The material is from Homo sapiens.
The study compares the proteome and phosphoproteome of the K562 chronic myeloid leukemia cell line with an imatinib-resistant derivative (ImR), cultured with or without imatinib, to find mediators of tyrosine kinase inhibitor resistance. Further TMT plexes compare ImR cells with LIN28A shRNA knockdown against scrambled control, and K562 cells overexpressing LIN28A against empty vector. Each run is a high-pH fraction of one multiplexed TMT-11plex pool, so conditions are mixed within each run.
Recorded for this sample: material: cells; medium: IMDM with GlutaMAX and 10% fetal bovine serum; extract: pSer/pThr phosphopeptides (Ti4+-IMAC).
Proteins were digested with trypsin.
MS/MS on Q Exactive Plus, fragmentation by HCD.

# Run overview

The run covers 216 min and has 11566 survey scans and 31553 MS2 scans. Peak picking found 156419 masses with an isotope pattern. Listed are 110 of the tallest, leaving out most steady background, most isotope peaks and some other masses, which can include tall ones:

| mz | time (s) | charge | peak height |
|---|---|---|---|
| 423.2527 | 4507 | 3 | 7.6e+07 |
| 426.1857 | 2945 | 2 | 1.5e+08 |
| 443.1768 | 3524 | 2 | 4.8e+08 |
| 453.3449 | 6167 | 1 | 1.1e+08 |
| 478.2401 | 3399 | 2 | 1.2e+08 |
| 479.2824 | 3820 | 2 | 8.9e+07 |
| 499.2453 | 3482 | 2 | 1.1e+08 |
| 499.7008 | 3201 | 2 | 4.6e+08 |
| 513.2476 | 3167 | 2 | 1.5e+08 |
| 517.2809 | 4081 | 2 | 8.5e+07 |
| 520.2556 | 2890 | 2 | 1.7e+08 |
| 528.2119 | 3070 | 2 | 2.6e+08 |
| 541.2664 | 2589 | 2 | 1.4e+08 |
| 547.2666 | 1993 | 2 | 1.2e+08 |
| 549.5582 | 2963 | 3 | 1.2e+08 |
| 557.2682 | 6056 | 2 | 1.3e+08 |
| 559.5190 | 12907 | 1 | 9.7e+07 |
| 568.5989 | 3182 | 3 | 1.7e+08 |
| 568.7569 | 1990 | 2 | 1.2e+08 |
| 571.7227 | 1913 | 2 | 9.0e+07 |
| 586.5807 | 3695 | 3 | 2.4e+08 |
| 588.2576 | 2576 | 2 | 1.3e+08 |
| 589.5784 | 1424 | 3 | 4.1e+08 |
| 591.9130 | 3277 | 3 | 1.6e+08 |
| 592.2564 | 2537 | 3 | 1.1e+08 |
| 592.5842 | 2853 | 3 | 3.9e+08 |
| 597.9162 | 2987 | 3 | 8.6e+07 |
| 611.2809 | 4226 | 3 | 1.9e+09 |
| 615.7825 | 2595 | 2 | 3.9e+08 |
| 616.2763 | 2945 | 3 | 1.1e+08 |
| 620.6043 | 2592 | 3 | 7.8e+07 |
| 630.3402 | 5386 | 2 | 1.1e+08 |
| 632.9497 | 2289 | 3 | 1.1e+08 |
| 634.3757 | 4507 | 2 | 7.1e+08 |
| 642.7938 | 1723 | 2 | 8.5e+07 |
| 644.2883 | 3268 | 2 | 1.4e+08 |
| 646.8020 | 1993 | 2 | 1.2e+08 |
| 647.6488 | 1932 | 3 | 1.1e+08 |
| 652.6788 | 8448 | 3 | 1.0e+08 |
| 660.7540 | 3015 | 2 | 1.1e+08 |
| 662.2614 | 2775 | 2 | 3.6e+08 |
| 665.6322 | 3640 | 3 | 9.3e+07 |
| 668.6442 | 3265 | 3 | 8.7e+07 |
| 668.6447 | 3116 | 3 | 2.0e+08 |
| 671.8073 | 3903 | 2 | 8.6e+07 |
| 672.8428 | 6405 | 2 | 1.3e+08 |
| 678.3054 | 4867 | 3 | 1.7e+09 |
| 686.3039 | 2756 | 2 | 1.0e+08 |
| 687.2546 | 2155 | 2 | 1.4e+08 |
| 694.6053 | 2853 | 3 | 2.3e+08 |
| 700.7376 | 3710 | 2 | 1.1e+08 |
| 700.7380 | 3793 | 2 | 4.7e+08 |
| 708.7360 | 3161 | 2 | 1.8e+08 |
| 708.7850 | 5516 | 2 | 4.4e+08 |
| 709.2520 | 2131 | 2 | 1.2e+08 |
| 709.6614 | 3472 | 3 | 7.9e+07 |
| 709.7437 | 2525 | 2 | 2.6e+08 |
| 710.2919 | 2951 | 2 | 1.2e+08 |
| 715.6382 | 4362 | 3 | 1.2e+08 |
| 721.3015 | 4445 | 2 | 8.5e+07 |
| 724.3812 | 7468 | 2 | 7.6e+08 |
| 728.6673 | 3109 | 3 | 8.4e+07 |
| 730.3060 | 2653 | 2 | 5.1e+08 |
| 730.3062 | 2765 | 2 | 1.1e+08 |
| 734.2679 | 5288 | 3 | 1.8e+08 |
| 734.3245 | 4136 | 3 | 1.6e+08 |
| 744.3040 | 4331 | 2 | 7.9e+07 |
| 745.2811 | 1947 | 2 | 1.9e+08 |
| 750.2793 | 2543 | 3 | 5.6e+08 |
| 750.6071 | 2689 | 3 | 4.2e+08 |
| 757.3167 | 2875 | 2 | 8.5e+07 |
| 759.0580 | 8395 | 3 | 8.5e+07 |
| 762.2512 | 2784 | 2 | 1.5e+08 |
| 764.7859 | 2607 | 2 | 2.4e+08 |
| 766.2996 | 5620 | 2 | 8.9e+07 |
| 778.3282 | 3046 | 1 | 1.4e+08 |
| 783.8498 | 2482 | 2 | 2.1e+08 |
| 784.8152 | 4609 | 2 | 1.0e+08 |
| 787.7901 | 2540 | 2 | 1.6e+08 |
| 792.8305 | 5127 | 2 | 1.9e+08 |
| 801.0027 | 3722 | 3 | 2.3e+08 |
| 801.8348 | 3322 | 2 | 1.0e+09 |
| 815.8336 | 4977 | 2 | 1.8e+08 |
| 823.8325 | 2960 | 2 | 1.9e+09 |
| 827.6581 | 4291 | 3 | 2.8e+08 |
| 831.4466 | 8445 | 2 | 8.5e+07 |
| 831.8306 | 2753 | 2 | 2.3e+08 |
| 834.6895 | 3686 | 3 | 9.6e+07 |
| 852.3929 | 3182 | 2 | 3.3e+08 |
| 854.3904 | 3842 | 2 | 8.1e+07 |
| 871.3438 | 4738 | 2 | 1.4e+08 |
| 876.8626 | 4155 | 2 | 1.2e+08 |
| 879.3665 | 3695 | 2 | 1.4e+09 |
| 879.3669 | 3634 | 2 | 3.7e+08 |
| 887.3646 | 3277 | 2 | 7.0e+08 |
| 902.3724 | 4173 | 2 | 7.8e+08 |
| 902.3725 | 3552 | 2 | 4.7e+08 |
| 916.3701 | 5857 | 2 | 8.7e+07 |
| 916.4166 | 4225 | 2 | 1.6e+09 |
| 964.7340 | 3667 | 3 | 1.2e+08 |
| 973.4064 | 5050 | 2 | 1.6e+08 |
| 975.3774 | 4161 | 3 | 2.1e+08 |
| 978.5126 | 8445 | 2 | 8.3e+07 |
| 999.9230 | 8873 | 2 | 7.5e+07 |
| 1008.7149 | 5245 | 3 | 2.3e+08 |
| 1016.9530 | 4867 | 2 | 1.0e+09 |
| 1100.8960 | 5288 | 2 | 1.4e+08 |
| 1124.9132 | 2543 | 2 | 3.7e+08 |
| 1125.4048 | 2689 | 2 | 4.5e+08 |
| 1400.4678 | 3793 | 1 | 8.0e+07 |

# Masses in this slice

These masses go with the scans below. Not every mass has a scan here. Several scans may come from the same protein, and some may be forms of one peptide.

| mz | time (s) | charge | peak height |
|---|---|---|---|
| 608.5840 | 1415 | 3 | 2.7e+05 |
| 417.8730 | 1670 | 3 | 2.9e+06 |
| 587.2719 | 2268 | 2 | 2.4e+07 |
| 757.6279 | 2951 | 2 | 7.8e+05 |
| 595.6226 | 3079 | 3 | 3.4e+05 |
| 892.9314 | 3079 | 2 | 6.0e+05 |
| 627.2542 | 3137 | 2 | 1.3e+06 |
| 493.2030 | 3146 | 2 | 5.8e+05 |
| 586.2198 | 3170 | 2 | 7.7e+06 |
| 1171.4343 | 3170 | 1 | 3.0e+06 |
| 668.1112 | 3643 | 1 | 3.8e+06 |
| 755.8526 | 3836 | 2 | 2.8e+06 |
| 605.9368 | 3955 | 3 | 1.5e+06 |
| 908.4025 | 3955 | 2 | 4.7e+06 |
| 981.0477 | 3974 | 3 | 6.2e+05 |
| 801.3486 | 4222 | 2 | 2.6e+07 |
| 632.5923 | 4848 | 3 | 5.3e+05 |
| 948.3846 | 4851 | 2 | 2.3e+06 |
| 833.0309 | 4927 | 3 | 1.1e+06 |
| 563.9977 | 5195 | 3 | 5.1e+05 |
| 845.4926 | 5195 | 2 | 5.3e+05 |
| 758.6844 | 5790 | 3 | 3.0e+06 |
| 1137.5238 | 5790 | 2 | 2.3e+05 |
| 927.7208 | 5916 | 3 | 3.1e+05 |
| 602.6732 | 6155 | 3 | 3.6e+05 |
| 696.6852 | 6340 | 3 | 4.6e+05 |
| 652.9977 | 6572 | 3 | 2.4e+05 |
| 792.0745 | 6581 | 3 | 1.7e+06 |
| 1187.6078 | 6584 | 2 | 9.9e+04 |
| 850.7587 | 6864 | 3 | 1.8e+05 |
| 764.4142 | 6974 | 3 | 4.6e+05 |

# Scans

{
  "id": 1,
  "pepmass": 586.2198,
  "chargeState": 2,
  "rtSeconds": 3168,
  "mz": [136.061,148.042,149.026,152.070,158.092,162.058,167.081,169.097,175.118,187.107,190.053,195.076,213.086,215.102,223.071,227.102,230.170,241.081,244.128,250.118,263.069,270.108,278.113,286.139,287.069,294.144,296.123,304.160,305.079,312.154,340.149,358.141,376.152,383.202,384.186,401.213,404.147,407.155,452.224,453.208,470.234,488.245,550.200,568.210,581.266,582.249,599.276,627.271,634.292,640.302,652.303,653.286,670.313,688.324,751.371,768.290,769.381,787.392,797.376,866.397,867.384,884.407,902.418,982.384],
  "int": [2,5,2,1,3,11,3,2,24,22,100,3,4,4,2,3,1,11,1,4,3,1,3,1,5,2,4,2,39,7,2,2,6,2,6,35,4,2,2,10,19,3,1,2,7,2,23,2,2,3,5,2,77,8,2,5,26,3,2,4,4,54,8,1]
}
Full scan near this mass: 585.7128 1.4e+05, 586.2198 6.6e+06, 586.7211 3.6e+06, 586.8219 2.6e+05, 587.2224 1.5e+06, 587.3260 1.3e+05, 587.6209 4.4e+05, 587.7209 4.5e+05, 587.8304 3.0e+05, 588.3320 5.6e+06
Putative peptide: [Acetyl]-M[Oxidation]DVAES[Phospho]PER
How sure: 0.99
Next best: none
Protein: Zinc finger CCCH domain-containing protein 18 (ZC3H18, Q86VM9)
Assignments:
158.092 y1-NH3
162.058 a1
175.118 y1
187.107 DV-CO internal
190.053 b1
215.102 DV internal
227.102 PE internal
241.081 b2-CH4SO
286.139 DVA internal
287.069 b2-H2O
304.160 y2
305.079 b2
340.149 b3-CH4SO
376.152 a3
383.202 y3-H2O
384.186 y3-NH3
401.213 y3
404.147 b3
470.234 y4-H3PO4
550.200 y4-H2O
568.210 y4
599.276 y5-H3PO4
670.313 y6-H3PO4
768.290 y6
769.381 y7-H3PO4
884.407 y8-H3PO4
982.384 y8

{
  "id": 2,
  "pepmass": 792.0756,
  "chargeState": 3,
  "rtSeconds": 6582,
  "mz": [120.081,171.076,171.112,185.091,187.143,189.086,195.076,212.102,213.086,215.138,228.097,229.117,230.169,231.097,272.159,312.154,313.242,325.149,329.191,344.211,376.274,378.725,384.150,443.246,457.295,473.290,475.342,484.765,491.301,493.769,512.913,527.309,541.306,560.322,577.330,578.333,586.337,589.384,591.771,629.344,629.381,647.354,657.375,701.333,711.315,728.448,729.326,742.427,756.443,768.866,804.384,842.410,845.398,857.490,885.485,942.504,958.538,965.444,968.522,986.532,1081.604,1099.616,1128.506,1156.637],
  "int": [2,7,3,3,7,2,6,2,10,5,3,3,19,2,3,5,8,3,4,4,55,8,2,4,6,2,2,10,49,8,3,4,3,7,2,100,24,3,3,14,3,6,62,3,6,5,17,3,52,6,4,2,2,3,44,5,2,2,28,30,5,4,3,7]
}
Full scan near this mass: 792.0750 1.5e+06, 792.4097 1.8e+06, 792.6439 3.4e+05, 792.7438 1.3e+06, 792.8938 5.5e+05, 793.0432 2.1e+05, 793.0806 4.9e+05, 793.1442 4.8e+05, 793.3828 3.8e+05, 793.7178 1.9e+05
Putative peptide: [TMT6plex]-NLEAVETLGSTSTIC[Trioxidation]SDK[TMT6plex]
How sure: 0.90
Next best: none
Protein: Sodium/potassium-transporting ATPase subunit alpha-1 (ATP1A1, P05023) (or a close relative)
Assignments:
171.076 ST-H2O internal
171.112 AV internal
187.143 TL-CO internal
189.086 ST internal
213.086 ET-H2O internal
215.138 TL internal
229.117 VE internal
230.169 cleaved tag
231.097 ET internal
272.159 TLG internal
344.211 b1
376.274 y1
443.246 VETL internal
457.295 b2
473.290 y2-H2O
491.301 y2
560.322 y3-H2O
578.333 y3
586.337 b3
629.381 a4
657.375 b4
711.315 y4-H2O
728.448 a5
729.326 y4
756.443 b5
842.410 y5
857.490 a6
885.485 b6
958.538 a7
968.522 b7-H2O
986.532 b7
1081.604 b8-H2O
1099.616 b8
1156.637 b9

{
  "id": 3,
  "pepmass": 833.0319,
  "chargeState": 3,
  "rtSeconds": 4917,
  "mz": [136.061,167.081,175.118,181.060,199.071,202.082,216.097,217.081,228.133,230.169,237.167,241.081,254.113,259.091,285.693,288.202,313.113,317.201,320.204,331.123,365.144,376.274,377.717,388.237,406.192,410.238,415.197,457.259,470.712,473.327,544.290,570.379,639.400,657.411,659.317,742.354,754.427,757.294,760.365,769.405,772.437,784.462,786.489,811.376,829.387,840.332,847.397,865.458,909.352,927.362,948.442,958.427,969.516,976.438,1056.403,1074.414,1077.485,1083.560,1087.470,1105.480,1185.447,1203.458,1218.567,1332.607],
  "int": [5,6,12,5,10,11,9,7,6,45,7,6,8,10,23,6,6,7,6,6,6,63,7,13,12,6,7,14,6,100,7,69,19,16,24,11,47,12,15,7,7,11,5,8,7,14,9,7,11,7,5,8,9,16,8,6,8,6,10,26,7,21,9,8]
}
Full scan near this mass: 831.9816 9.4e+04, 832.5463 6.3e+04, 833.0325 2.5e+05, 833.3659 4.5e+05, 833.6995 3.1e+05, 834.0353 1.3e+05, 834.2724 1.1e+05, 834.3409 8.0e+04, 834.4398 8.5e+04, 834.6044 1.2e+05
Putative peptide: [TMT6plex]-SAS[Phospho]SDTSEELNSQDS[Phospho]PPK[TMT6plex]
How sure: 0.60
Next best: [TMT6plex]-SAS[Phospho]SDTSEELNS[Phospho]QDSPPK[TMT6plex] (0.15); [TMT6plex]-SASS[Phospho]DTSEELNSQDS[Phospho]PPK[TMT6plex] (0.15)
Protein: Na(+)/H(+) exchange regulatory cofactor NHE-RF1 (NHERF1, O14745)
Assignments, assuming the first:
199.071 DT-H2O internal
202.082 NS internal
216.097 SQ internal
217.081 DT internal
228.133 LN internal
230.169 cleaved tag
237.167 y2++
241.081 EE-H2O internal
259.091 EE internal
285.693 y3++
313.113 SQD-H2O internal
317.201 b1
320.204 y4-H3PO4++
331.123 SQD internal
376.274 y1
377.717 y5-H3PO4++
388.237 b2
457.259 b3-H3PO4
473.327 y2
544.290 b4-H3PO4
570.379 y3
639.400 y4-H3PO4
659.317 b5-H3PO4
754.427 y5-H3PO4
757.294 b5
760.365 b6-H3PO4
840.332 b6-H2O
847.397 b7-H3PO4
927.362 b7-H2O
969.516 y7-H3PO4
976.438 b8-H3PO4
1056.403 b8-H2O
1074.414 b8
1083.560 y8-H3PO4
1105.480 b9-H3PO4
1185.447 b9-H2O
1203.458 b9
1218.567 b10-H3PO4
1332.607 b11-H3PO4

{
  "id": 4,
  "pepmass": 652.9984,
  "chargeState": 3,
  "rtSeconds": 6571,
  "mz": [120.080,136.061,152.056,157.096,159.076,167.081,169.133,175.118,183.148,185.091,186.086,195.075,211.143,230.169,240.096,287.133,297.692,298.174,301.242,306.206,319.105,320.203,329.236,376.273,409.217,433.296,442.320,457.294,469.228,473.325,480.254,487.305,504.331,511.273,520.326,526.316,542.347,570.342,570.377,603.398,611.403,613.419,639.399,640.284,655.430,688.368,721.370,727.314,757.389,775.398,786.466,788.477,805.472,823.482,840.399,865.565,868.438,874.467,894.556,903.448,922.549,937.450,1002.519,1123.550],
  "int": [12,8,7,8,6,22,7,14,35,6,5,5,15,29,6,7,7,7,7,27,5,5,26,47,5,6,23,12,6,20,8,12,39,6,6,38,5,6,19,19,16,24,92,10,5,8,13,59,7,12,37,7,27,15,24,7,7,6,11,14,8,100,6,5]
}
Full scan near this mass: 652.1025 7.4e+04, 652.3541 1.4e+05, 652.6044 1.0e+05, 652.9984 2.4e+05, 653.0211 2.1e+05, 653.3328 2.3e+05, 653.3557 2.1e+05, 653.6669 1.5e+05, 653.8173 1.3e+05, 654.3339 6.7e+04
Putative peptide: [TMT6plex]-VQS[Phospho]LPSVPLSC[Carbamidomethyl]AAYR
How sure: 0.99
Next best: none
Protein: Patatin-like phospholipase domain-containing protein 2 (PNPLA2, Q96AD5)
Assignments:
157.096 PS-CO internal
167.081 PS-H2O internal
175.118 y1
183.148 LP-CO internal
185.091 PS internal
211.143 LP internal
230.169 cleaved tag
298.174 LPS internal
301.242 a1
319.105 SC[Carbamidomethyl]A internal
329.236 b1
409.217 y3
457.294 b2
469.228 y8++
480.254 y4
526.316 b3-H3PO4
639.399 b4-H3PO4
640.284 y5
727.314 y6
823.482 b6-H3PO4
840.399 y7
903.448 b6-H2O
922.549 b7-H3PO4
937.450 y8
1002.519 b7-H2O
1123.550 y10

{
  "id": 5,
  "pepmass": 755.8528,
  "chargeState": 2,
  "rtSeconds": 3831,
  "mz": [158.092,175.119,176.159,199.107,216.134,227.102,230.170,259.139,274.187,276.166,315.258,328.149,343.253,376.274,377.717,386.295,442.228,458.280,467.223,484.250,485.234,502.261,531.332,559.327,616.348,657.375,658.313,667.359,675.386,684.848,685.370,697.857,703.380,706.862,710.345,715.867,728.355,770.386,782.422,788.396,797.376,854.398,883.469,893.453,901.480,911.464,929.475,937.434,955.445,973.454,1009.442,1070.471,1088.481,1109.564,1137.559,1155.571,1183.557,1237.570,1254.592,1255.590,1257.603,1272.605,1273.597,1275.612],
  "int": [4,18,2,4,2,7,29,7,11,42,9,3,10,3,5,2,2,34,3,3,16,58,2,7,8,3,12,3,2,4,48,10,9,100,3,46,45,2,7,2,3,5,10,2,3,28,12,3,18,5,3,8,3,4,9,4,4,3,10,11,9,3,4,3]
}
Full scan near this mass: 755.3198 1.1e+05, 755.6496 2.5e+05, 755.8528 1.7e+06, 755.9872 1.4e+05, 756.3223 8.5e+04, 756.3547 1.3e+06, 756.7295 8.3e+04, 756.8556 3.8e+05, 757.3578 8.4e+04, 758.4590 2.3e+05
Putative peptide: [TMT6plex]-LDTGS[Phospho]PEPETR
How sure: 0.99
Next best: none
Protein: Little elongation complex subunit 1 (ICE1, Q9Y2F5)
Assignments:
158.092 y1-NH3
175.119 y1
199.107 PE-CO internal
227.102 PE internal
230.170 cleaved tag
259.139 y2-NH3
276.166 y2
315.258 a1
328.149 PET internal
343.253 b1
458.280 b2
484.250 y4-H2O
485.234 y4-NH3
502.261 y4
531.332 a3
559.327 b3
616.348 b4
685.370 b5-H3PO4
706.862 p-H3PO4++
710.345 y6-H2O
728.355 y6
782.422 b6-H3PO4
797.376 y7-H3PO4
854.398 y8-H3PO4
911.464 b7-H3PO4
955.445 y9-H3PO4
1009.442 b7
1070.471 y10-H3PO4
1088.481 b8-H2O
1137.559 b9-H3PO4

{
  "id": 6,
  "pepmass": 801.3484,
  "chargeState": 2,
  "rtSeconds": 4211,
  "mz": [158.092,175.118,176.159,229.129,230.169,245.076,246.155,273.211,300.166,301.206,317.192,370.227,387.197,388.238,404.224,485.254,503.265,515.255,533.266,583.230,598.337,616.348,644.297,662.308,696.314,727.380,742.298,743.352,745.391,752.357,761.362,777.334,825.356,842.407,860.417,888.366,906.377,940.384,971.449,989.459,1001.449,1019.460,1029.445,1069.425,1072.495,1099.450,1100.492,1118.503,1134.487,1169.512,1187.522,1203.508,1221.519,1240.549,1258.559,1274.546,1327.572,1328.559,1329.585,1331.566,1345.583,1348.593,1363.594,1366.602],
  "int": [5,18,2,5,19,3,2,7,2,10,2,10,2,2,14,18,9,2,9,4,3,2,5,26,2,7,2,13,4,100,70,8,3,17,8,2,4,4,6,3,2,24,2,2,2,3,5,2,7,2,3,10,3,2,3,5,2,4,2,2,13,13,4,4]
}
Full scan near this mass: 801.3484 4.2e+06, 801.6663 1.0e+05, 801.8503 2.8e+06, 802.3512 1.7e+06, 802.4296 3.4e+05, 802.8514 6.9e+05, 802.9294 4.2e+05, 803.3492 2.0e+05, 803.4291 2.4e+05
Putative peptide: [TMT6plex]-AS[Phospho]DLEDEESAAR
How sure: 0.99
Next best: none
Protein: Zinc finger CCCH domain-containing protein 18 (ZC3H18, Q86VM9)
Assignments:
158.092 y1-NH3
175.118 y1
229.129 y2-NH3
230.169 cleaved tag
245.076 ED internal
246.155 y2
273.211 a1
300.166 y3-NH3
301.206 b1
317.192 y3
370.227 b2-H3PO4
387.197 y4-NH3
404.224 y4
485.254 b3-H3PO4
515.255 y5-H2O
533.266 y5
583.230 b3
598.337 b4-H3PO4
644.297 y6-H2O
662.308 y6
696.314 b4
727.380 b5-H3PO4
752.357 p-H3PO4++
777.334 y7
825.356 b5
842.407 b6-H3PO4
888.366 y8-H2O
906.377 y8
940.384 b6
971.449 b7-H3PO4
1001.449 y9-H2O
1019.460 y9
1069.425 b7
1100.492 b8-H3PO4
1134.487 y10
1187.522 b9-H3PO4
1203.508 y11-H3PO4
1258.559 b10-H3PO4
1329.585 b11-H3PO4

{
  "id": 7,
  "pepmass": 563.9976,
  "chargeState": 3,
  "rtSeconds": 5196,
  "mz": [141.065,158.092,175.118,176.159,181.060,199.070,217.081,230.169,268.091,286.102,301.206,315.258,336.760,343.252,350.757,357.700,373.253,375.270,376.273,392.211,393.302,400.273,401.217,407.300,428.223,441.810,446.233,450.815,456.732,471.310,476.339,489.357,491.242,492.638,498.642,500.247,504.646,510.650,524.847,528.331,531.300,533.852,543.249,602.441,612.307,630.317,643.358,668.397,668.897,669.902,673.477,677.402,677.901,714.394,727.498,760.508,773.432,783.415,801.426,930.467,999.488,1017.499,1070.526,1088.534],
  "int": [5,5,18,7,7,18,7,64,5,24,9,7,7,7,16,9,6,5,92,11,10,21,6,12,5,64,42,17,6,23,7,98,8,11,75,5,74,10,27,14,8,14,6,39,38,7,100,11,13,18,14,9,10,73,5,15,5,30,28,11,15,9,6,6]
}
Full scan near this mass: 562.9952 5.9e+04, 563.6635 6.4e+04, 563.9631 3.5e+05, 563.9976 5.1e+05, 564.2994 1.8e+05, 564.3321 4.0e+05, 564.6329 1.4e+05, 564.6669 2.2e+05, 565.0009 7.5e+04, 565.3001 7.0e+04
Putative peptide: [TMT6plex]-AVAGDASESALLK[TMT6plex]
How sure: 0.99
Next best: none
Protein: Sodium/potassium-transporting ATPase subunit alpha-1 (ATP1A1, P05023)
Assignments:
199.070 SE-H2O internal
217.081 SE internal
230.169 cleaved tag
301.206 b1
376.273 y1
400.273 b2
471.310 b3
489.357 y2
528.331 b4
602.441 y3
643.358 b5
673.477 y4
714.394 b6
760.508 y5
773.432 a7
783.415 b7-H2O
801.426 b7
930.467 b8
999.488 b9-H2O
1017.499 b9
1070.526 b10-H2O
1088.534 b10

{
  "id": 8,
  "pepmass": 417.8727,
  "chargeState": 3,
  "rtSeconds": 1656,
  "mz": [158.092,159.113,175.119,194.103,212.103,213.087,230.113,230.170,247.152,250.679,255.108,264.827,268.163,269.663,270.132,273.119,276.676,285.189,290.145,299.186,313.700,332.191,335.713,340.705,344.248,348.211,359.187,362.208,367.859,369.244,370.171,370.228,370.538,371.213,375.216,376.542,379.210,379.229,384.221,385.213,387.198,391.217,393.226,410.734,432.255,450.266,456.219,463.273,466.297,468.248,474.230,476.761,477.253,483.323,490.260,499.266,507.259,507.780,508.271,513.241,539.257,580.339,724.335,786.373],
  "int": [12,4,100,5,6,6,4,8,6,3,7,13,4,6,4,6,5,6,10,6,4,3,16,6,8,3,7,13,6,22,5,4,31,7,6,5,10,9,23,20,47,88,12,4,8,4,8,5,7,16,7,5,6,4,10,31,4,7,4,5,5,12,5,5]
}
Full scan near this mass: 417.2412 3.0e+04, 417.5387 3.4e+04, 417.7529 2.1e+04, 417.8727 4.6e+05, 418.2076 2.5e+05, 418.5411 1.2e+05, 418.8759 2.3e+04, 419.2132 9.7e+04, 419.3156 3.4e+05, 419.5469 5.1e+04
Putative peptide: [TMT6plex]-RPNT[Phospho]SPDR
How sure: 0.80
Next best: [TMT6plex]-RPNTS[Phospho]PDR (0.20)
Protein: Zinc finger CCCH domain-containing protein 18 (ZC3H18, Q86VM9)
Assignments, assuming the first:
158.092 y1-NH3
175.119 y1
194.103 y3++
230.170 cleaved tag
273.119 y2-NH3
290.145 y2
299.186 b3++
340.705 b4-H3PO4++
370.171 y3-NH3
384.221 b5-H3PO4++
385.213 p-H3PO4+++
387.198 y3
456.219 y4-H2O
466.297 b2-NH3
474.230 y4
483.323 b2
490.260 b7-H3PO4++
580.339 b3-NH3

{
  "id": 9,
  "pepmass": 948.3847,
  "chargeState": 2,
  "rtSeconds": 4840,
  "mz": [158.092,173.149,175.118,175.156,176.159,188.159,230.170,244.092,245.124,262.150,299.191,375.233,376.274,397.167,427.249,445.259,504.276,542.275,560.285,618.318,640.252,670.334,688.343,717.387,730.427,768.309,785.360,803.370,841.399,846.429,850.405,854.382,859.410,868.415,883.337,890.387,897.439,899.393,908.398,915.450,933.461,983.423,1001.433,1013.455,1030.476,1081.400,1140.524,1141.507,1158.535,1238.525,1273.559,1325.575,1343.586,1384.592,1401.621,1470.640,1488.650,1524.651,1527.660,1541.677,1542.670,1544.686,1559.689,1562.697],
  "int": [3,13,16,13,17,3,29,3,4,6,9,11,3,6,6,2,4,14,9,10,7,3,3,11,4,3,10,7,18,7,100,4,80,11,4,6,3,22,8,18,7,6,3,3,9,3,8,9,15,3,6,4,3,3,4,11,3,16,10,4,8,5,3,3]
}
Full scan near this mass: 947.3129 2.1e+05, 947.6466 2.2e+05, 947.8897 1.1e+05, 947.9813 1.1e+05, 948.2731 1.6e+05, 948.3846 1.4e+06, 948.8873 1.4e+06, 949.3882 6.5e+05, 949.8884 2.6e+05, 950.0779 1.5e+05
Putative peptide: [TMT6plex]-S[Phospho]QDQDS[Phospho]EVNELSR
How sure: 0.99
Next best: none
Protein: Zinc finger CCCH domain-containing protein 18 (ZC3H18, Q86VM9)
Assignments:
158.092 y1-NH3
175.118 y1
230.170 cleaved tag
245.124 y2-NH3
262.150 y2
375.233 y3
397.167 b1
427.249 b2-H3PO4
504.276 y4
542.275 b3-H3PO4
618.318 y5
640.252 b3
670.334 b4-H3PO4
717.387 y6
768.309 b4
785.360 b5-H3PO4
846.429 y7
883.337 b5
899.393 p-H3PO4++
915.450 y8-H3PO4
1030.476 y9-H3PO4
1081.400 b7-H3PO4
1158.535 y10-H3PO4
1273.559 y11-H3PO4
1401.621 y12-H3PO4

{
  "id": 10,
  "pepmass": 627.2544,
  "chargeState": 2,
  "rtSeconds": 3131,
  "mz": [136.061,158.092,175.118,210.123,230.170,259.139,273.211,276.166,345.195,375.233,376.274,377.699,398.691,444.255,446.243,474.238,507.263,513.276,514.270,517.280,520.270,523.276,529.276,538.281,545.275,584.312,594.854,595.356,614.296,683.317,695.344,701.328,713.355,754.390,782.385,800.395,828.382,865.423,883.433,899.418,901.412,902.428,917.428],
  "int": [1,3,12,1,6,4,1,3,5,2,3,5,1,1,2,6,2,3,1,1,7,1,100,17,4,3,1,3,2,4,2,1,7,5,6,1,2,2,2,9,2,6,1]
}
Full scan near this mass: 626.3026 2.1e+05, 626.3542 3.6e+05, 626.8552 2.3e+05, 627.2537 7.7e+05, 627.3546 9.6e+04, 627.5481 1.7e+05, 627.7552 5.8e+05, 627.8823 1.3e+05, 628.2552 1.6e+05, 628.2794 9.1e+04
Putative peptide: [TMT6plex]-DEAS[Phospho]S[Phospho]VTR
How sure: 0.90
Next best: [TMT6plex]-DEAS[Phospho]SVT[Phospho]R (0.05)
Protein: Zinc finger CCCH domain-containing protein 18 (ZC3H18, Q86VM9)
Assignments, assuming the first:
158.092 y1-NH3
175.118 y1
230.170 cleaved tag
259.139 y2-NH3
276.166 y2
345.195 b1
375.233 y3
444.255 y4-H3PO4
446.243 a2
474.238 b2
517.280 a3
545.275 b3
614.296 b4-H3PO4

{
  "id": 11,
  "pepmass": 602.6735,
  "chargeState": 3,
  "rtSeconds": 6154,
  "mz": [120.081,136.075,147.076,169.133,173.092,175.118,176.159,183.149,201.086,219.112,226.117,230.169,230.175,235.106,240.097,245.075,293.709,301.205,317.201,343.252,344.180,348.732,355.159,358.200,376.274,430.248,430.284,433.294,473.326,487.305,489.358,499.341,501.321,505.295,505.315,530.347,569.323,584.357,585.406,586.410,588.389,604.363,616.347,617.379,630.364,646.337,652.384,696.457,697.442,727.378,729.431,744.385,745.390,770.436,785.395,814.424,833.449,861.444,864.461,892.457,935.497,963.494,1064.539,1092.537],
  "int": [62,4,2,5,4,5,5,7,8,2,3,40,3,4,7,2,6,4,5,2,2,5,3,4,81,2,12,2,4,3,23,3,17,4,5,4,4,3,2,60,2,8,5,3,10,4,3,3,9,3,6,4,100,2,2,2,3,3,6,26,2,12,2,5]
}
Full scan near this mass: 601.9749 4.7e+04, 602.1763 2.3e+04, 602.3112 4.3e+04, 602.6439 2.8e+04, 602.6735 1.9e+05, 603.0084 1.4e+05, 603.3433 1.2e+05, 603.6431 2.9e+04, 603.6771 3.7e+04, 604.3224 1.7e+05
Putative peptide: [TMT6plex]-SLAEDFAEQPIK[TMT6plex]
How sure: 0.99
Next best: none
Protein: Hypoxia up-regulated protein 1 (HYOU1, Q9Y4L1)
Assignments:
120.081 immonium F
173.092 AE-CO internal
201.086 AE internal
219.112 FA internal
226.117 QP internal
230.169 cleaved tag
245.075 ED internal
293.709 y3++
317.201 b1
355.159 EQP internal
376.274 y1
430.284 b2
473.326 a3
489.358 y2
501.321 b3
586.410 y3
630.364 b4
696.457 y4-H2O
697.442 y4-NH3
727.378 b5-H2O
745.390 b5
864.461 a6
892.457 b6
935.497 a7
963.494 b7
1064.539 a8
1092.537 b8

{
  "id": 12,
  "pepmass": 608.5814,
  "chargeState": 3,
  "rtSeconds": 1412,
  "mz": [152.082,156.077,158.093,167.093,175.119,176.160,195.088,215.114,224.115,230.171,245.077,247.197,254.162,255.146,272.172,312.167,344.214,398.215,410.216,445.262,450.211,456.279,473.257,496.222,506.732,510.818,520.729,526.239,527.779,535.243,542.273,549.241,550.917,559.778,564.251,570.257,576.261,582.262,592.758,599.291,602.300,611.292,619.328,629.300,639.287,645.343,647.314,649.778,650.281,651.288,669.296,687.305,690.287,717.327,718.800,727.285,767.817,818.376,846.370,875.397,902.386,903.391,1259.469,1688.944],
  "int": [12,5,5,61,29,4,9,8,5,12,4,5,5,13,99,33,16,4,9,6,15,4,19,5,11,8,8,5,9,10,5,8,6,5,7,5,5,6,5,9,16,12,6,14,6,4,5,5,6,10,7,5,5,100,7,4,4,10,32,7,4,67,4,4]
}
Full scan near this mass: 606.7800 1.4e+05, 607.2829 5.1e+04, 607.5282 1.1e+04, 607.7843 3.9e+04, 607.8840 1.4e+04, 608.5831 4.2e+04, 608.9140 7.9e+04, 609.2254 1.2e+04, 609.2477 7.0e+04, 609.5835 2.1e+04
Putative peptide: no confident match

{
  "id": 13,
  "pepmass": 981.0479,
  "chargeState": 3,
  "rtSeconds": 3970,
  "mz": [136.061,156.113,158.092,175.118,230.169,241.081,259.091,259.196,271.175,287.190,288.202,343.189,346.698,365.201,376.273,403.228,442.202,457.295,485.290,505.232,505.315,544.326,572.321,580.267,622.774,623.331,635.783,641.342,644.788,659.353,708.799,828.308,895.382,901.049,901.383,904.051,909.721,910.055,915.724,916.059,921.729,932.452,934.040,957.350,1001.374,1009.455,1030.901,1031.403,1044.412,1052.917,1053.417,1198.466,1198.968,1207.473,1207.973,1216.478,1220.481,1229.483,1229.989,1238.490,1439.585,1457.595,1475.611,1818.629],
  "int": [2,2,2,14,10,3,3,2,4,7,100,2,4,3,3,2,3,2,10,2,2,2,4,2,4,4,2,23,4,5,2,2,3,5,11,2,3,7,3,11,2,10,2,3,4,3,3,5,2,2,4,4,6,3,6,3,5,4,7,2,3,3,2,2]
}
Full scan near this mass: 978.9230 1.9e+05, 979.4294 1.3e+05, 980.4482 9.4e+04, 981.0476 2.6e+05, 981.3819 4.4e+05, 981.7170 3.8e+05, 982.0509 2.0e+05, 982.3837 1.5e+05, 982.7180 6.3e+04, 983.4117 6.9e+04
Putative peptide: [TMT6plex]-GPTSS[Phospho]PC[Carbamidomethyl]EEEGDEGEEDRT[Phospho]SDLR
How sure: 0.45
Next best: [TMT6plex]-GPTSS[Phospho]PC[Carbamidomethyl]EEEGDEGEEDRTS[Phospho]DLR (0.45)
Protein: Zinc finger CCCH domain-containing protein 18 (ZC3H18, Q86VM9)
Assignments, assuming the first:
158.092 y1-NH3
175.118 y1
230.169 cleaved tag
241.081 EE-H2O internal
259.091 EE internal
259.196 a1
271.175 y2-NH3
287.190 b1
288.202 y2
365.201 y6-H3PO4++
403.228 y3
457.295 a3
485.290 b3
544.326 a4
572.321 b4
580.267 y10-H3PO4++
641.342 b5-H3PO4
644.788 y11-H3PO4++
1052.917 y18-H3PO4++
1053.417 y18-H3PO4++ isotope
1457.595 b12-H3PO4

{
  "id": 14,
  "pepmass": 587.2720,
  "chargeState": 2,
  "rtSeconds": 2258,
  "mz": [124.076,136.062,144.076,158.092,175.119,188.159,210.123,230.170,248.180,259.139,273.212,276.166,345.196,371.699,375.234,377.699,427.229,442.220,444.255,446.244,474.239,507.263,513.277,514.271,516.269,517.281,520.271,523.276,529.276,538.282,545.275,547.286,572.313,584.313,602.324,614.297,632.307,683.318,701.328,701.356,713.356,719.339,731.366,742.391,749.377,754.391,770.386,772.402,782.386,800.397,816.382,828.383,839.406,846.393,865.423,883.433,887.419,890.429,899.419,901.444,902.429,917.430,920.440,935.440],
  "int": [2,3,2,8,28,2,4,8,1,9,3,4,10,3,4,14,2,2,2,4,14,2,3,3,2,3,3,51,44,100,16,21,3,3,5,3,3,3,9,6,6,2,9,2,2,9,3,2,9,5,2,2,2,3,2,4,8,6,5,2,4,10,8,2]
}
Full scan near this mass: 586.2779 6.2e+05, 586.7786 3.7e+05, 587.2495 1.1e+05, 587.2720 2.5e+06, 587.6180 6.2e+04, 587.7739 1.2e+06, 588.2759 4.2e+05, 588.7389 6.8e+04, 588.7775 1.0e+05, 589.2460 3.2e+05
Relative to scan 10, the neutral mass is about 79.96 Da lighter. Recurring here: scan 10's b1, b2, b3, y1, y2 and y3.
Putative peptide: [TMT6plex]-DEASS[Phospho]VTR
How sure: 0.95
Next best: none
Protein: Zinc finger CCCH domain-containing protein 18 (ZC3H18, Q86VM9)
Assignments:
158.092 y1-NH3
175.119 y1
230.170 cleaved tag
259.139 y2-NH3
276.166 y2
345.196 b1
375.234 y3
444.255 y4-H3PO4
446.244 a2
474.239 b2
517.281 a3
538.282 p-H3PO4++
545.275 b3
602.324 y6-H3PO4
614.297 b4-H2O
632.307 b4
701.328 b5-H3PO4
731.366 y7-H3PO4
800.397 b6-H3PO4
901.444 b7-H3PO4

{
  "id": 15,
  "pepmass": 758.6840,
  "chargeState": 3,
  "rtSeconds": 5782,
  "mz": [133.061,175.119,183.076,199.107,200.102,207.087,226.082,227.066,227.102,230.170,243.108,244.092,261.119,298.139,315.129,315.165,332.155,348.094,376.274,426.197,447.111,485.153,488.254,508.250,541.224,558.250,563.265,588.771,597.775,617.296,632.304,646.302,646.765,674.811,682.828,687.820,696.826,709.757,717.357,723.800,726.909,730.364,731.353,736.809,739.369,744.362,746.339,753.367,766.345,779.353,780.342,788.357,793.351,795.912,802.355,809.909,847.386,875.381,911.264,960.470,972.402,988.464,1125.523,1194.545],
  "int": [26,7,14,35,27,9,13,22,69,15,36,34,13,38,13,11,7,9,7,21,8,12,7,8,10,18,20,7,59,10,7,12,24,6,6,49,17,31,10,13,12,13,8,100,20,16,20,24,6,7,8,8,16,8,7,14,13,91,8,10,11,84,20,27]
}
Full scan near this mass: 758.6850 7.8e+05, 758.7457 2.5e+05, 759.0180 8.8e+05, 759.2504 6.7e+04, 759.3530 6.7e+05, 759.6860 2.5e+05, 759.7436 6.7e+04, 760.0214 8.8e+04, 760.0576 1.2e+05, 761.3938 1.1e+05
Putative peptide: [TMT6plex]-EEEEEIHS[Phospho]PTLLPEAQN
How sure: 0.99
Next best: none
Protein: Protein lin-28 homolog A (LIN28A, Q9H9Z2)
Assignments:
133.061 y1
199.107 PT internal
200.102 AQ internal
227.102 PE internal
230.170 cleaved tag
243.108 y2-H2O
244.092 y2-NH3
261.119 y2
298.139 PEA internal
315.129 y3-NH3
332.155 y3
426.197 PEAQ internal
488.254 b2
541.224 y5-NH3
558.250 y5
563.265 b7++
597.775 b8-H3PO4++
617.296 b3
646.302 b9-H3PO4++
646.765 b8++
696.826 b10-H3PO4++
736.809 b10-H2O++
746.339 b4
753.367 b11-H3PO4++
793.351 b11-H2O++
802.355 b11++
809.909 b12-H3PO4++
847.386 a5
875.381 b5
960.470 a6
988.464 b6
1125.523 b7
1194.545 b8-H3PO4

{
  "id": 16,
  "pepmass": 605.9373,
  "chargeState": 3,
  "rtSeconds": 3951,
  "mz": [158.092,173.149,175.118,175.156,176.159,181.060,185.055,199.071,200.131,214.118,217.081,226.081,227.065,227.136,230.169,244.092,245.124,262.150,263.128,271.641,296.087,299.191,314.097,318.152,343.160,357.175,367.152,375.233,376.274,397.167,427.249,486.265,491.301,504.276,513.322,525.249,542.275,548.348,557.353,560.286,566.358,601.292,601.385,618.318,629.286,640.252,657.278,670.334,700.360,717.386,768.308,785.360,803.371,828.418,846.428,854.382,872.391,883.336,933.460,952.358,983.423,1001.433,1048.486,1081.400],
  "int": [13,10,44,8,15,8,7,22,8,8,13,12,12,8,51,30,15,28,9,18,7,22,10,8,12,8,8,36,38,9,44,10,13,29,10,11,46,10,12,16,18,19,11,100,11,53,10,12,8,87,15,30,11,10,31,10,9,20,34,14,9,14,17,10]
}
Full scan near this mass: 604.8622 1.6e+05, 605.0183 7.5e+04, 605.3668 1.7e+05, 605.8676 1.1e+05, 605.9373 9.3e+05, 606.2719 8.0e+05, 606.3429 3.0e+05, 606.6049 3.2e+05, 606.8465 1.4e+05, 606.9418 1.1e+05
Against scan 9, the neutral mass is about 79.96 Da lighter. Shared peaks include scan 9's b5, y1, y2, y3, y4, y5, y6 and y7.
Putative peptide: [TMT6plex]-S[Phospho]QDQDSEVNELSR
How sure: 0.99
Next best: none
Protein: Zinc finger CCCH domain-containing protein 18 (ZC3H18, Q86VM9)
Assignments:
158.092 y1-NH3
175.118 y1
199.071 SE-H2O internal
214.118 VN internal
217.081 SE internal
230.169 cleaved tag
244.092 QD internal
245.124 y2-NH3
262.150 y2
343.160 EVN internal
357.175 NEL internal
375.233 y3
397.167 b1
427.249 b2-H3PO4
486.265 y4-H2O
504.276 y4
542.275 b3-H3PO4
601.292 y5-NH3
618.318 y5
640.252 b3
670.334 b4-H3PO4
700.360 y6-NH3
717.386 y6
768.308 b4
785.360 b5-H3PO4
828.418 y7-H2O
846.428 y7
872.391 b6-H3PO4
883.336 b5
933.460 y8
952.358 b6-H2O
1001.433 b7-H3PO4
1048.486 y9
1081.400 b7-H2O

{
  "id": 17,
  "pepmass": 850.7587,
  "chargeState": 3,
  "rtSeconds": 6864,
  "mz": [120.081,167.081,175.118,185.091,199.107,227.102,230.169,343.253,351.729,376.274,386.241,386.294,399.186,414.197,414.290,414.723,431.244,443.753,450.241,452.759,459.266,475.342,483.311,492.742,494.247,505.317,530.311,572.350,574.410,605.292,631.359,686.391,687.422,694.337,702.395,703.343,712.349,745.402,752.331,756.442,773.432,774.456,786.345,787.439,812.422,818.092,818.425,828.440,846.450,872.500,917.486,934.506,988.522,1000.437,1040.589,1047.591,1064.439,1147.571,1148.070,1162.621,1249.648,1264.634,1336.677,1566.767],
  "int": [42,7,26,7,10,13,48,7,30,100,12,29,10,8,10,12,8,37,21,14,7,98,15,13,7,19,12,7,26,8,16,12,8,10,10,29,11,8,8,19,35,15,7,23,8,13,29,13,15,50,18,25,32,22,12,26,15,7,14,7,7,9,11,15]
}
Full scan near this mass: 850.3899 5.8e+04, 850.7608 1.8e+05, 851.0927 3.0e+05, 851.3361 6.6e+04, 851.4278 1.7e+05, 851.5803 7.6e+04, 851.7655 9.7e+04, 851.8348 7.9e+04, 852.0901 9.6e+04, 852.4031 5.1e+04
Putative peptide: [TMT6plex]-K[TMT6plex]DS[Phospho]DTESSDLFTNLNLGR
How sure: 0.99
Next best: none
Protein: Zinc finger protein 330 (ZNF330, Q9Y3S2)
Assignments:
120.081 immonium F
175.118 y1
230.169 cleaved tag
351.729 b2++
386.241 b3-H3PO4++
443.753 b4-H3PO4++
459.266 y4
492.742 b4++
572.350 y5
686.391 y6
703.343 b9-H3PO4++
752.331 b9++
787.439 y7
818.092 p-H3PO4+++
818.425 p-H3PO4+++ isotope
917.486 y8-NH3
934.506 y8
1047.591 y9
1162.621 y10
1249.648 y11
1336.677 y12
1566.767 y14

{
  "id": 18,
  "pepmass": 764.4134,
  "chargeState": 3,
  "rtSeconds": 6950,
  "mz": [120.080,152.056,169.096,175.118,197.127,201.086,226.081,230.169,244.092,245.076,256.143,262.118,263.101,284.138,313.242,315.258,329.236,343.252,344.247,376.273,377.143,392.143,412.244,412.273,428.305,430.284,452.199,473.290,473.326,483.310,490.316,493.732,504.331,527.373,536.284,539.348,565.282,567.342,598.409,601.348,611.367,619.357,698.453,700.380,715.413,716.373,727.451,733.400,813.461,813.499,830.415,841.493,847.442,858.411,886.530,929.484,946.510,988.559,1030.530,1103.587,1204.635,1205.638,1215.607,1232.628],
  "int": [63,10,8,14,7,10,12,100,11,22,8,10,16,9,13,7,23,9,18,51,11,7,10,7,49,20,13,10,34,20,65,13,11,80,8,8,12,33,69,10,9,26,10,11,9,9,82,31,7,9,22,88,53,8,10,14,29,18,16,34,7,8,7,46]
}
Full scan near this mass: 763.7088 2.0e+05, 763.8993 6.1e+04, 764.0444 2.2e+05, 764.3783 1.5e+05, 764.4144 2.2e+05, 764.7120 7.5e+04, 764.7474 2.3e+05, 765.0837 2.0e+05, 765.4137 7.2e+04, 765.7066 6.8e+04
Putative peptide: [TMT6plex]-VVVAENFDEIVNNENK[TMT6plex]
How sure: 0.99
Next best: none
Protein: Protein disulfide-isomerase A3 (PDIA3, P30101)
Assignments:
120.080 immonium F
201.086 AE internal
226.081 EN-H2O internal
230.169 cleaved tag
244.092 EN internal
245.076 DE internal
262.118 NF internal
263.101 FD internal
329.236 b1
376.273 y1
377.143 NFD internal
392.143 FDE internal
428.305 b2
473.290 y2-NH3
490.316 y2
527.373 b3
598.409 b4
601.348 y3-H2O
619.357 y3
716.373 y4-NH3
727.451 b5
733.400 y4
813.499 a6
830.415 y5-NH3
841.493 b6
847.442 y5
929.484 y6-NH3
946.510 y6
988.559 b7
1103.587 b8
1204.635 a9
1205.638 a9 isotope
1215.607 b9-NH3
1232.628 b9

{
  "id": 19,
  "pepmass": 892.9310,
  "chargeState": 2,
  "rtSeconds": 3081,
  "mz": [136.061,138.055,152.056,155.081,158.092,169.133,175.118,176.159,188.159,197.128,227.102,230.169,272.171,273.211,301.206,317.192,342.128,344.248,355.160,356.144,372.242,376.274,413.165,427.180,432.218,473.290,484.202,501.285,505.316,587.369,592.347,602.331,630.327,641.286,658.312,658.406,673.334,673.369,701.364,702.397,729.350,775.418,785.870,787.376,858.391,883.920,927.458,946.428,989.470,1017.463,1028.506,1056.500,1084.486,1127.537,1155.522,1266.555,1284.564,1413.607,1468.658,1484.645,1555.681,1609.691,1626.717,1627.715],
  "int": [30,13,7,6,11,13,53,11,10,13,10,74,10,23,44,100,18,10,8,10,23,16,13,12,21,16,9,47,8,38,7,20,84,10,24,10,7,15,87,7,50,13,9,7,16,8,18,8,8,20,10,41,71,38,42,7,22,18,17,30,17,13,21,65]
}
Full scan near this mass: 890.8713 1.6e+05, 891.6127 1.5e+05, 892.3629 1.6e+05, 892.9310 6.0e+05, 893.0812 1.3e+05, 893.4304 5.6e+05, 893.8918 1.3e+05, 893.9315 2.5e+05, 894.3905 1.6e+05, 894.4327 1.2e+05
Putative peptide: [TMT6plex]-AAEEAPEEAPEDAAR
How sure: 0.99
Next best: none
Protein: Protein lin-28 homolog A (LIN28A, Q9H9Z2)
Assignments:
158.092 y1-NH3
175.118 y1
227.102 PE internal
230.169 cleaved tag
273.211 a1
301.206 b1
317.192 y3
342.128 PED internal
344.248 a2
356.144 PEE internal
372.242 b2
413.165 APED internal
427.180 EEAP internal
432.218 y4
473.290 a3
484.202 PEDAA internal
501.285 b3
602.331 a4
630.327 b4
641.286 y6-NH3
658.312 y6
673.369 a5
701.364 b5
729.350 y7
858.391 y8
883.920 p-H2O++
927.458 b7
1028.506 a8
1056.500 b8
1084.486 y10
1127.537 b9
1155.522 y11
1266.555 y12-H2O
1284.564 y12
1413.607 y13
1468.658 b12
1484.645 y14

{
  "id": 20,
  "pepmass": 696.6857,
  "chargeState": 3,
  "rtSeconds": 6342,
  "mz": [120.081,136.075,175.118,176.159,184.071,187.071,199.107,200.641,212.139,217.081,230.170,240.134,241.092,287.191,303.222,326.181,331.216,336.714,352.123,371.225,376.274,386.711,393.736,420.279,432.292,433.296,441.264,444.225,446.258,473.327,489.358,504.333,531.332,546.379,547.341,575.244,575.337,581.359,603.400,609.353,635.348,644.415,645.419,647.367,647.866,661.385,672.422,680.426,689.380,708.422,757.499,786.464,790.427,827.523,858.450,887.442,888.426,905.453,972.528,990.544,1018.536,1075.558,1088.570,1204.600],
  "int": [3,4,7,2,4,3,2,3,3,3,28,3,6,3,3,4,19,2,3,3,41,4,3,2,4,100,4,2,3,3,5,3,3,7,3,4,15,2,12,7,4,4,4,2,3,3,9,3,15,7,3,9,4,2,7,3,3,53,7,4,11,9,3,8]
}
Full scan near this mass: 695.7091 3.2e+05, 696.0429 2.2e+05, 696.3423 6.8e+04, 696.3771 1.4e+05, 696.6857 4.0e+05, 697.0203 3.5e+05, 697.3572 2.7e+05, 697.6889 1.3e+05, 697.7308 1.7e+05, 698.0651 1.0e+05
Putative peptide: [TMT6plex]-TPFNTDLGENS[Phospho]GIGK[TMT6plex]
How sure: 0.99
Next best: none
Protein: Mis18-binding protein 1 (MIS18BP1, Q6P0N0)
Assignments:
120.081 immonium F
187.071 GE internal
217.081 TD internal
230.170 cleaved tag
303.222 a1
331.216 b1
336.714 y5-H3PO4++
376.274 y1
393.736 y6-H3PO4++
433.296 y2
546.379 y3
547.341 a3
575.244 PFNTD internal
575.337 b3
603.400 y4
661.385 a4
672.422 y5-H3PO4
689.380 b4
786.464 y6-H3PO4
790.427 b5
887.442 b6-H2O
888.426 b6-NH3
905.453 b6
972.528 y8-H3PO4
990.544 a7
1018.536 b7
1075.558 b8
1204.600 b9

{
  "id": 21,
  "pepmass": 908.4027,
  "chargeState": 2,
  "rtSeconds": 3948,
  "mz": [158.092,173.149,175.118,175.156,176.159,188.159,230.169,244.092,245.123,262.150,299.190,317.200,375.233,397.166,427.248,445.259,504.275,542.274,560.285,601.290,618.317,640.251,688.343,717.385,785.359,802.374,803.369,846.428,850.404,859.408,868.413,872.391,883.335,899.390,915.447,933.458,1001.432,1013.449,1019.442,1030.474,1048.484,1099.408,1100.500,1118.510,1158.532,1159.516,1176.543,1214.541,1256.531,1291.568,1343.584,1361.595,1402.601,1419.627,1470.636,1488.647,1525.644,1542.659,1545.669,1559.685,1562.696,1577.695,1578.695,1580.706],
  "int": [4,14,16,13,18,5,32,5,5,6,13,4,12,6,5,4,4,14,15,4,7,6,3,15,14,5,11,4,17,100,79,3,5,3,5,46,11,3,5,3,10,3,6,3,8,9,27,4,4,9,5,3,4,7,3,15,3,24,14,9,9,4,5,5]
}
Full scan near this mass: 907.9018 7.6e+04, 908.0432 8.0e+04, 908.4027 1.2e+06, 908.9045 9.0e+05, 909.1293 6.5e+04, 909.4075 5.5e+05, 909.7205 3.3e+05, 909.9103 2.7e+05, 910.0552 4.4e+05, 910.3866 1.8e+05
Same neutral mass as scan 16, in a different charge state and at about the same time. Shared peaks include that scan's y2, y3, y4, y5, y6, y7, y8 and y9.
Putative peptide: [TMT6plex]-S[Phospho]QDQDSEVNELSR
How sure: 0.99
Next best: none
Protein: Zinc finger CCCH domain-containing protein 18 (ZC3H18, Q86VM9)
Assignments:
158.092 y1-NH3
175.118 y1
230.169 cleaved tag
244.092 QD internal
245.123 y2-NH3
262.150 y2
375.233 y3
397.166 b1
427.248 b2-H3PO4
504.275 y4
542.274 b3-H3PO4
601.290 y5-NH3
618.317 y5
640.251 b3
717.385 y6
785.359 b5-H3PO4
846.428 y7
859.408 p-H3PO4++
872.391 b6-H3PO4
883.335 b5
899.390 p-H2O++
915.447 y8-H2O
933.458 y8
1001.432 b7-H3PO4
1030.474 y9-H2O
1048.484 y9
1099.408 b7
1100.500 b8-H3PO4
1158.532 y10-H2O
1159.516 y10-NH3
1176.543 y10
1214.541 b9-H3PO4
1291.568 y11
1343.584 b10-H3PO4
1402.601 y12-NH3
1419.627 y12

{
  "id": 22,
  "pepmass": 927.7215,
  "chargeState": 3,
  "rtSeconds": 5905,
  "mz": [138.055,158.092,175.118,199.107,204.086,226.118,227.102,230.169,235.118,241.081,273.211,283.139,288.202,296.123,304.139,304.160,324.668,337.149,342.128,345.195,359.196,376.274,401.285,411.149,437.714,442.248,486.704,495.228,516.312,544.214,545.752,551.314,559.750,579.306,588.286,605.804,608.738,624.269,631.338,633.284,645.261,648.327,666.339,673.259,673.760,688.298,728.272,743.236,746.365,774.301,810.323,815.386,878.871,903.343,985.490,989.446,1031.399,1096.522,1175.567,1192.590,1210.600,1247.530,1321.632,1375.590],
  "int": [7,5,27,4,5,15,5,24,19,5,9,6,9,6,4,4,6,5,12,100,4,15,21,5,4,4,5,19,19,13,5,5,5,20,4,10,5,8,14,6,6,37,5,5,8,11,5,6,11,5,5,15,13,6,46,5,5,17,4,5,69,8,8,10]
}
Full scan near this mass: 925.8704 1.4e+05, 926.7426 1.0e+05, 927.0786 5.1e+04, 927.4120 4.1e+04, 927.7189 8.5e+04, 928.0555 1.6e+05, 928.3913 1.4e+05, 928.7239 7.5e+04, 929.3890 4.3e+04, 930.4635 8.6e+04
Putative peptide: [TMT6plex]-DPHS[Phospho]PEDEEQPQGLS[Phospho]DDDILR
How sure: 0.99
Next best: none
Protein: Zinc finger CCCH domain-containing protein 18 (ZC3H18, Q86VM9)
Assignments:
158.092 y1-NH3
175.118 y1
199.107 PE-CO internal
226.118 QP internal
227.102 PE internal
230.169 cleaved tag
235.118 PH internal
283.139 PQG internal
288.202 y2
324.668 b4-H3PO4++
342.128 PED internal
345.195 b1
401.285 y3
437.714 b6-H3PO4++
442.248 b2
486.704 b6++
495.228 b7-H3PO4++
516.312 y4
544.214 b7++
551.314 a3
559.750 b8-H3PO4++
579.306 b3
605.804 y11-H3PO4++
608.738 b8++
624.269 b9-H3PO4++
631.338 y5
648.327 b4-H3PO4
673.259 b9++
688.298 b10-H3PO4++
728.272 PEDEEQ internal
743.236 PHS[Phospho]PED internal
746.365 y6
815.386 y7-H3PO4
985.490 y9-H3PO4
989.446 b7-H3PO4
1210.600 y11-H3PO4
1247.530 b9-H3PO4
1375.590 b10-H3PO4

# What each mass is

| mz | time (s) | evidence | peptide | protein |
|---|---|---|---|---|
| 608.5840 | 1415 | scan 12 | unassigned | - |
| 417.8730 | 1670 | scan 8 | [TMT6plex]-RPNT[Phospho]SPDR (site uncertain) | ZC3H18 |
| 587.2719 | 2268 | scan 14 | [TMT6plex]-DEASS[Phospho]VTR | ZC3H18 |
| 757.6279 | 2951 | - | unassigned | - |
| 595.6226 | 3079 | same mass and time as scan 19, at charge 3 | [TMT6plex]-AAEEAPEEAPEDAAR | LIN28A |
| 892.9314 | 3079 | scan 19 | [TMT6plex]-AAEEAPEEAPEDAAR | LIN28A |
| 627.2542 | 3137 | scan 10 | [TMT6plex]-DEAS[Phospho]S[Phospho]VTR (site uncertain) | ZC3H18 |
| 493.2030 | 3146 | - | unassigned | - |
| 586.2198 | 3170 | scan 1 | [Acetyl]-M[Oxidation]DVAES[Phospho]PER | ZC3H18 |
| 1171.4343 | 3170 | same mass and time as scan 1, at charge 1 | [Acetyl]-M[Oxidation]DVAES[Phospho]PER | ZC3H18 |
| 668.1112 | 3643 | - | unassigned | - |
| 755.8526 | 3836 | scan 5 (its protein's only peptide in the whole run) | [TMT6plex]-LDTGS[Phospho]PEPETR | ICE1 (rests on one peptide) |
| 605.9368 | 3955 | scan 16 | [TMT6plex]-S[Phospho]QDQDSEVNELSR | ZC3H18 |
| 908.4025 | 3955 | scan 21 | [TMT6plex]-S[Phospho]QDQDSEVNELSR | ZC3H18 |
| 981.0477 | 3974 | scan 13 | [TMT6plex]-GPTSS[Phospho]PC[Carbamidomethyl]EEEGDEGEEDRT[Phospho]SDLR (site uncertain) | ZC3H18 |
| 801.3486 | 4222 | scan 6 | [TMT6plex]-AS[Phospho]DLEDEESAAR | ZC3H18 |
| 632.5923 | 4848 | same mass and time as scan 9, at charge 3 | [TMT6plex]-S[Phospho]QDQDS[Phospho]EVNELSR | ZC3H18 |
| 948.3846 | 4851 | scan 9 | [TMT6plex]-S[Phospho]QDQDS[Phospho]EVNELSR | ZC3H18 |
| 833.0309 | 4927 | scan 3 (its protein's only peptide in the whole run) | [TMT6plex]-SAS[Phospho]SDTSEELNSQDS[Phospho]PPK[TMT6plex] (site uncertain) | NHERF1 (rests on one peptide) |
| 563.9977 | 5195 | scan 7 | [TMT6plex]-AVAGDASESALLK[TMT6plex] | ATP1A1 |
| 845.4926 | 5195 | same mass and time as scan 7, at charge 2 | [TMT6plex]-AVAGDASESALLK[TMT6plex] | ATP1A1 |
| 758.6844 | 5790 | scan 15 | [TMT6plex]-EEEEEIHS[Phospho]PTLLPEAQN | LIN28A |
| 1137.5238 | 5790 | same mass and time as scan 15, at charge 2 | [TMT6plex]-EEEEEIHS[Phospho]PTLLPEAQN | LIN28A |
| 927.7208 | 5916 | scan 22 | [TMT6plex]-DPHS[Phospho]PEDEEQPQGLS[Phospho]DDDILR | ZC3H18 |
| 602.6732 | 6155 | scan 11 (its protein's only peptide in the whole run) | [TMT6plex]-SLAEDFAEQPIK[TMT6plex] | HYOU1 (rests on one peptide) |
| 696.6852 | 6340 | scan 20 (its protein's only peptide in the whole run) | [TMT6plex]-TPFNTDLGENS[Phospho]GIGK[TMT6plex] | MIS18BP1 (rests on one peptide) |
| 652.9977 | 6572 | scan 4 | [TMT6plex]-VQS[Phospho]LPSVPLSC[Carbamidomethyl]AAYR | PNPLA2 |
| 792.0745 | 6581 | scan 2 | [TMT6plex]-NLEAVETLGSTSTIC[Trioxidation]SDK[TMT6plex] | ATP1A1 (or a close relative) |
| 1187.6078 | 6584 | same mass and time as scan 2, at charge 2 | [TMT6plex]-NLEAVETLGSTSTIC[Trioxidation]SDK[TMT6plex] | ATP1A1 (or a close relative) |
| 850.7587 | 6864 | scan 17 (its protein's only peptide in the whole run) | [TMT6plex]-K[TMT6plex]DS[Phospho]DTESSDLFTNLNLGR | ZNF330 (rests on one peptide) |
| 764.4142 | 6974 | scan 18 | [TMT6plex]-VVVAENFDEIVNNENK[TMT6plex] | PDIA3 |

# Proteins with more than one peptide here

- Scans 1, 6, 8, 9, 10, 13, 14, 16, 21 and 22: 7 peptides of Zinc finger CCCH domain-containing protein 18 (ZC3H18, Q86VM9). These scans cover residues 1-30, 45-56, 78-121 and 848-855 of its 953 residues.
- Scans 2 and 7: 2 peptides of Sodium/potassium-transporting ATPase subunit alpha-1 (ATP1A1, P05023). These scans cover residues 360-377 and 446-458 of its 1023 residues. 1 of the peptides could also come from a close relative.
- Scans 15 and 19: 2 peptides of Protein lin-28 homolog A (LIN28A, Q9H9Z2). These scans cover residues 16-30 and 193-209 of its 209 residues.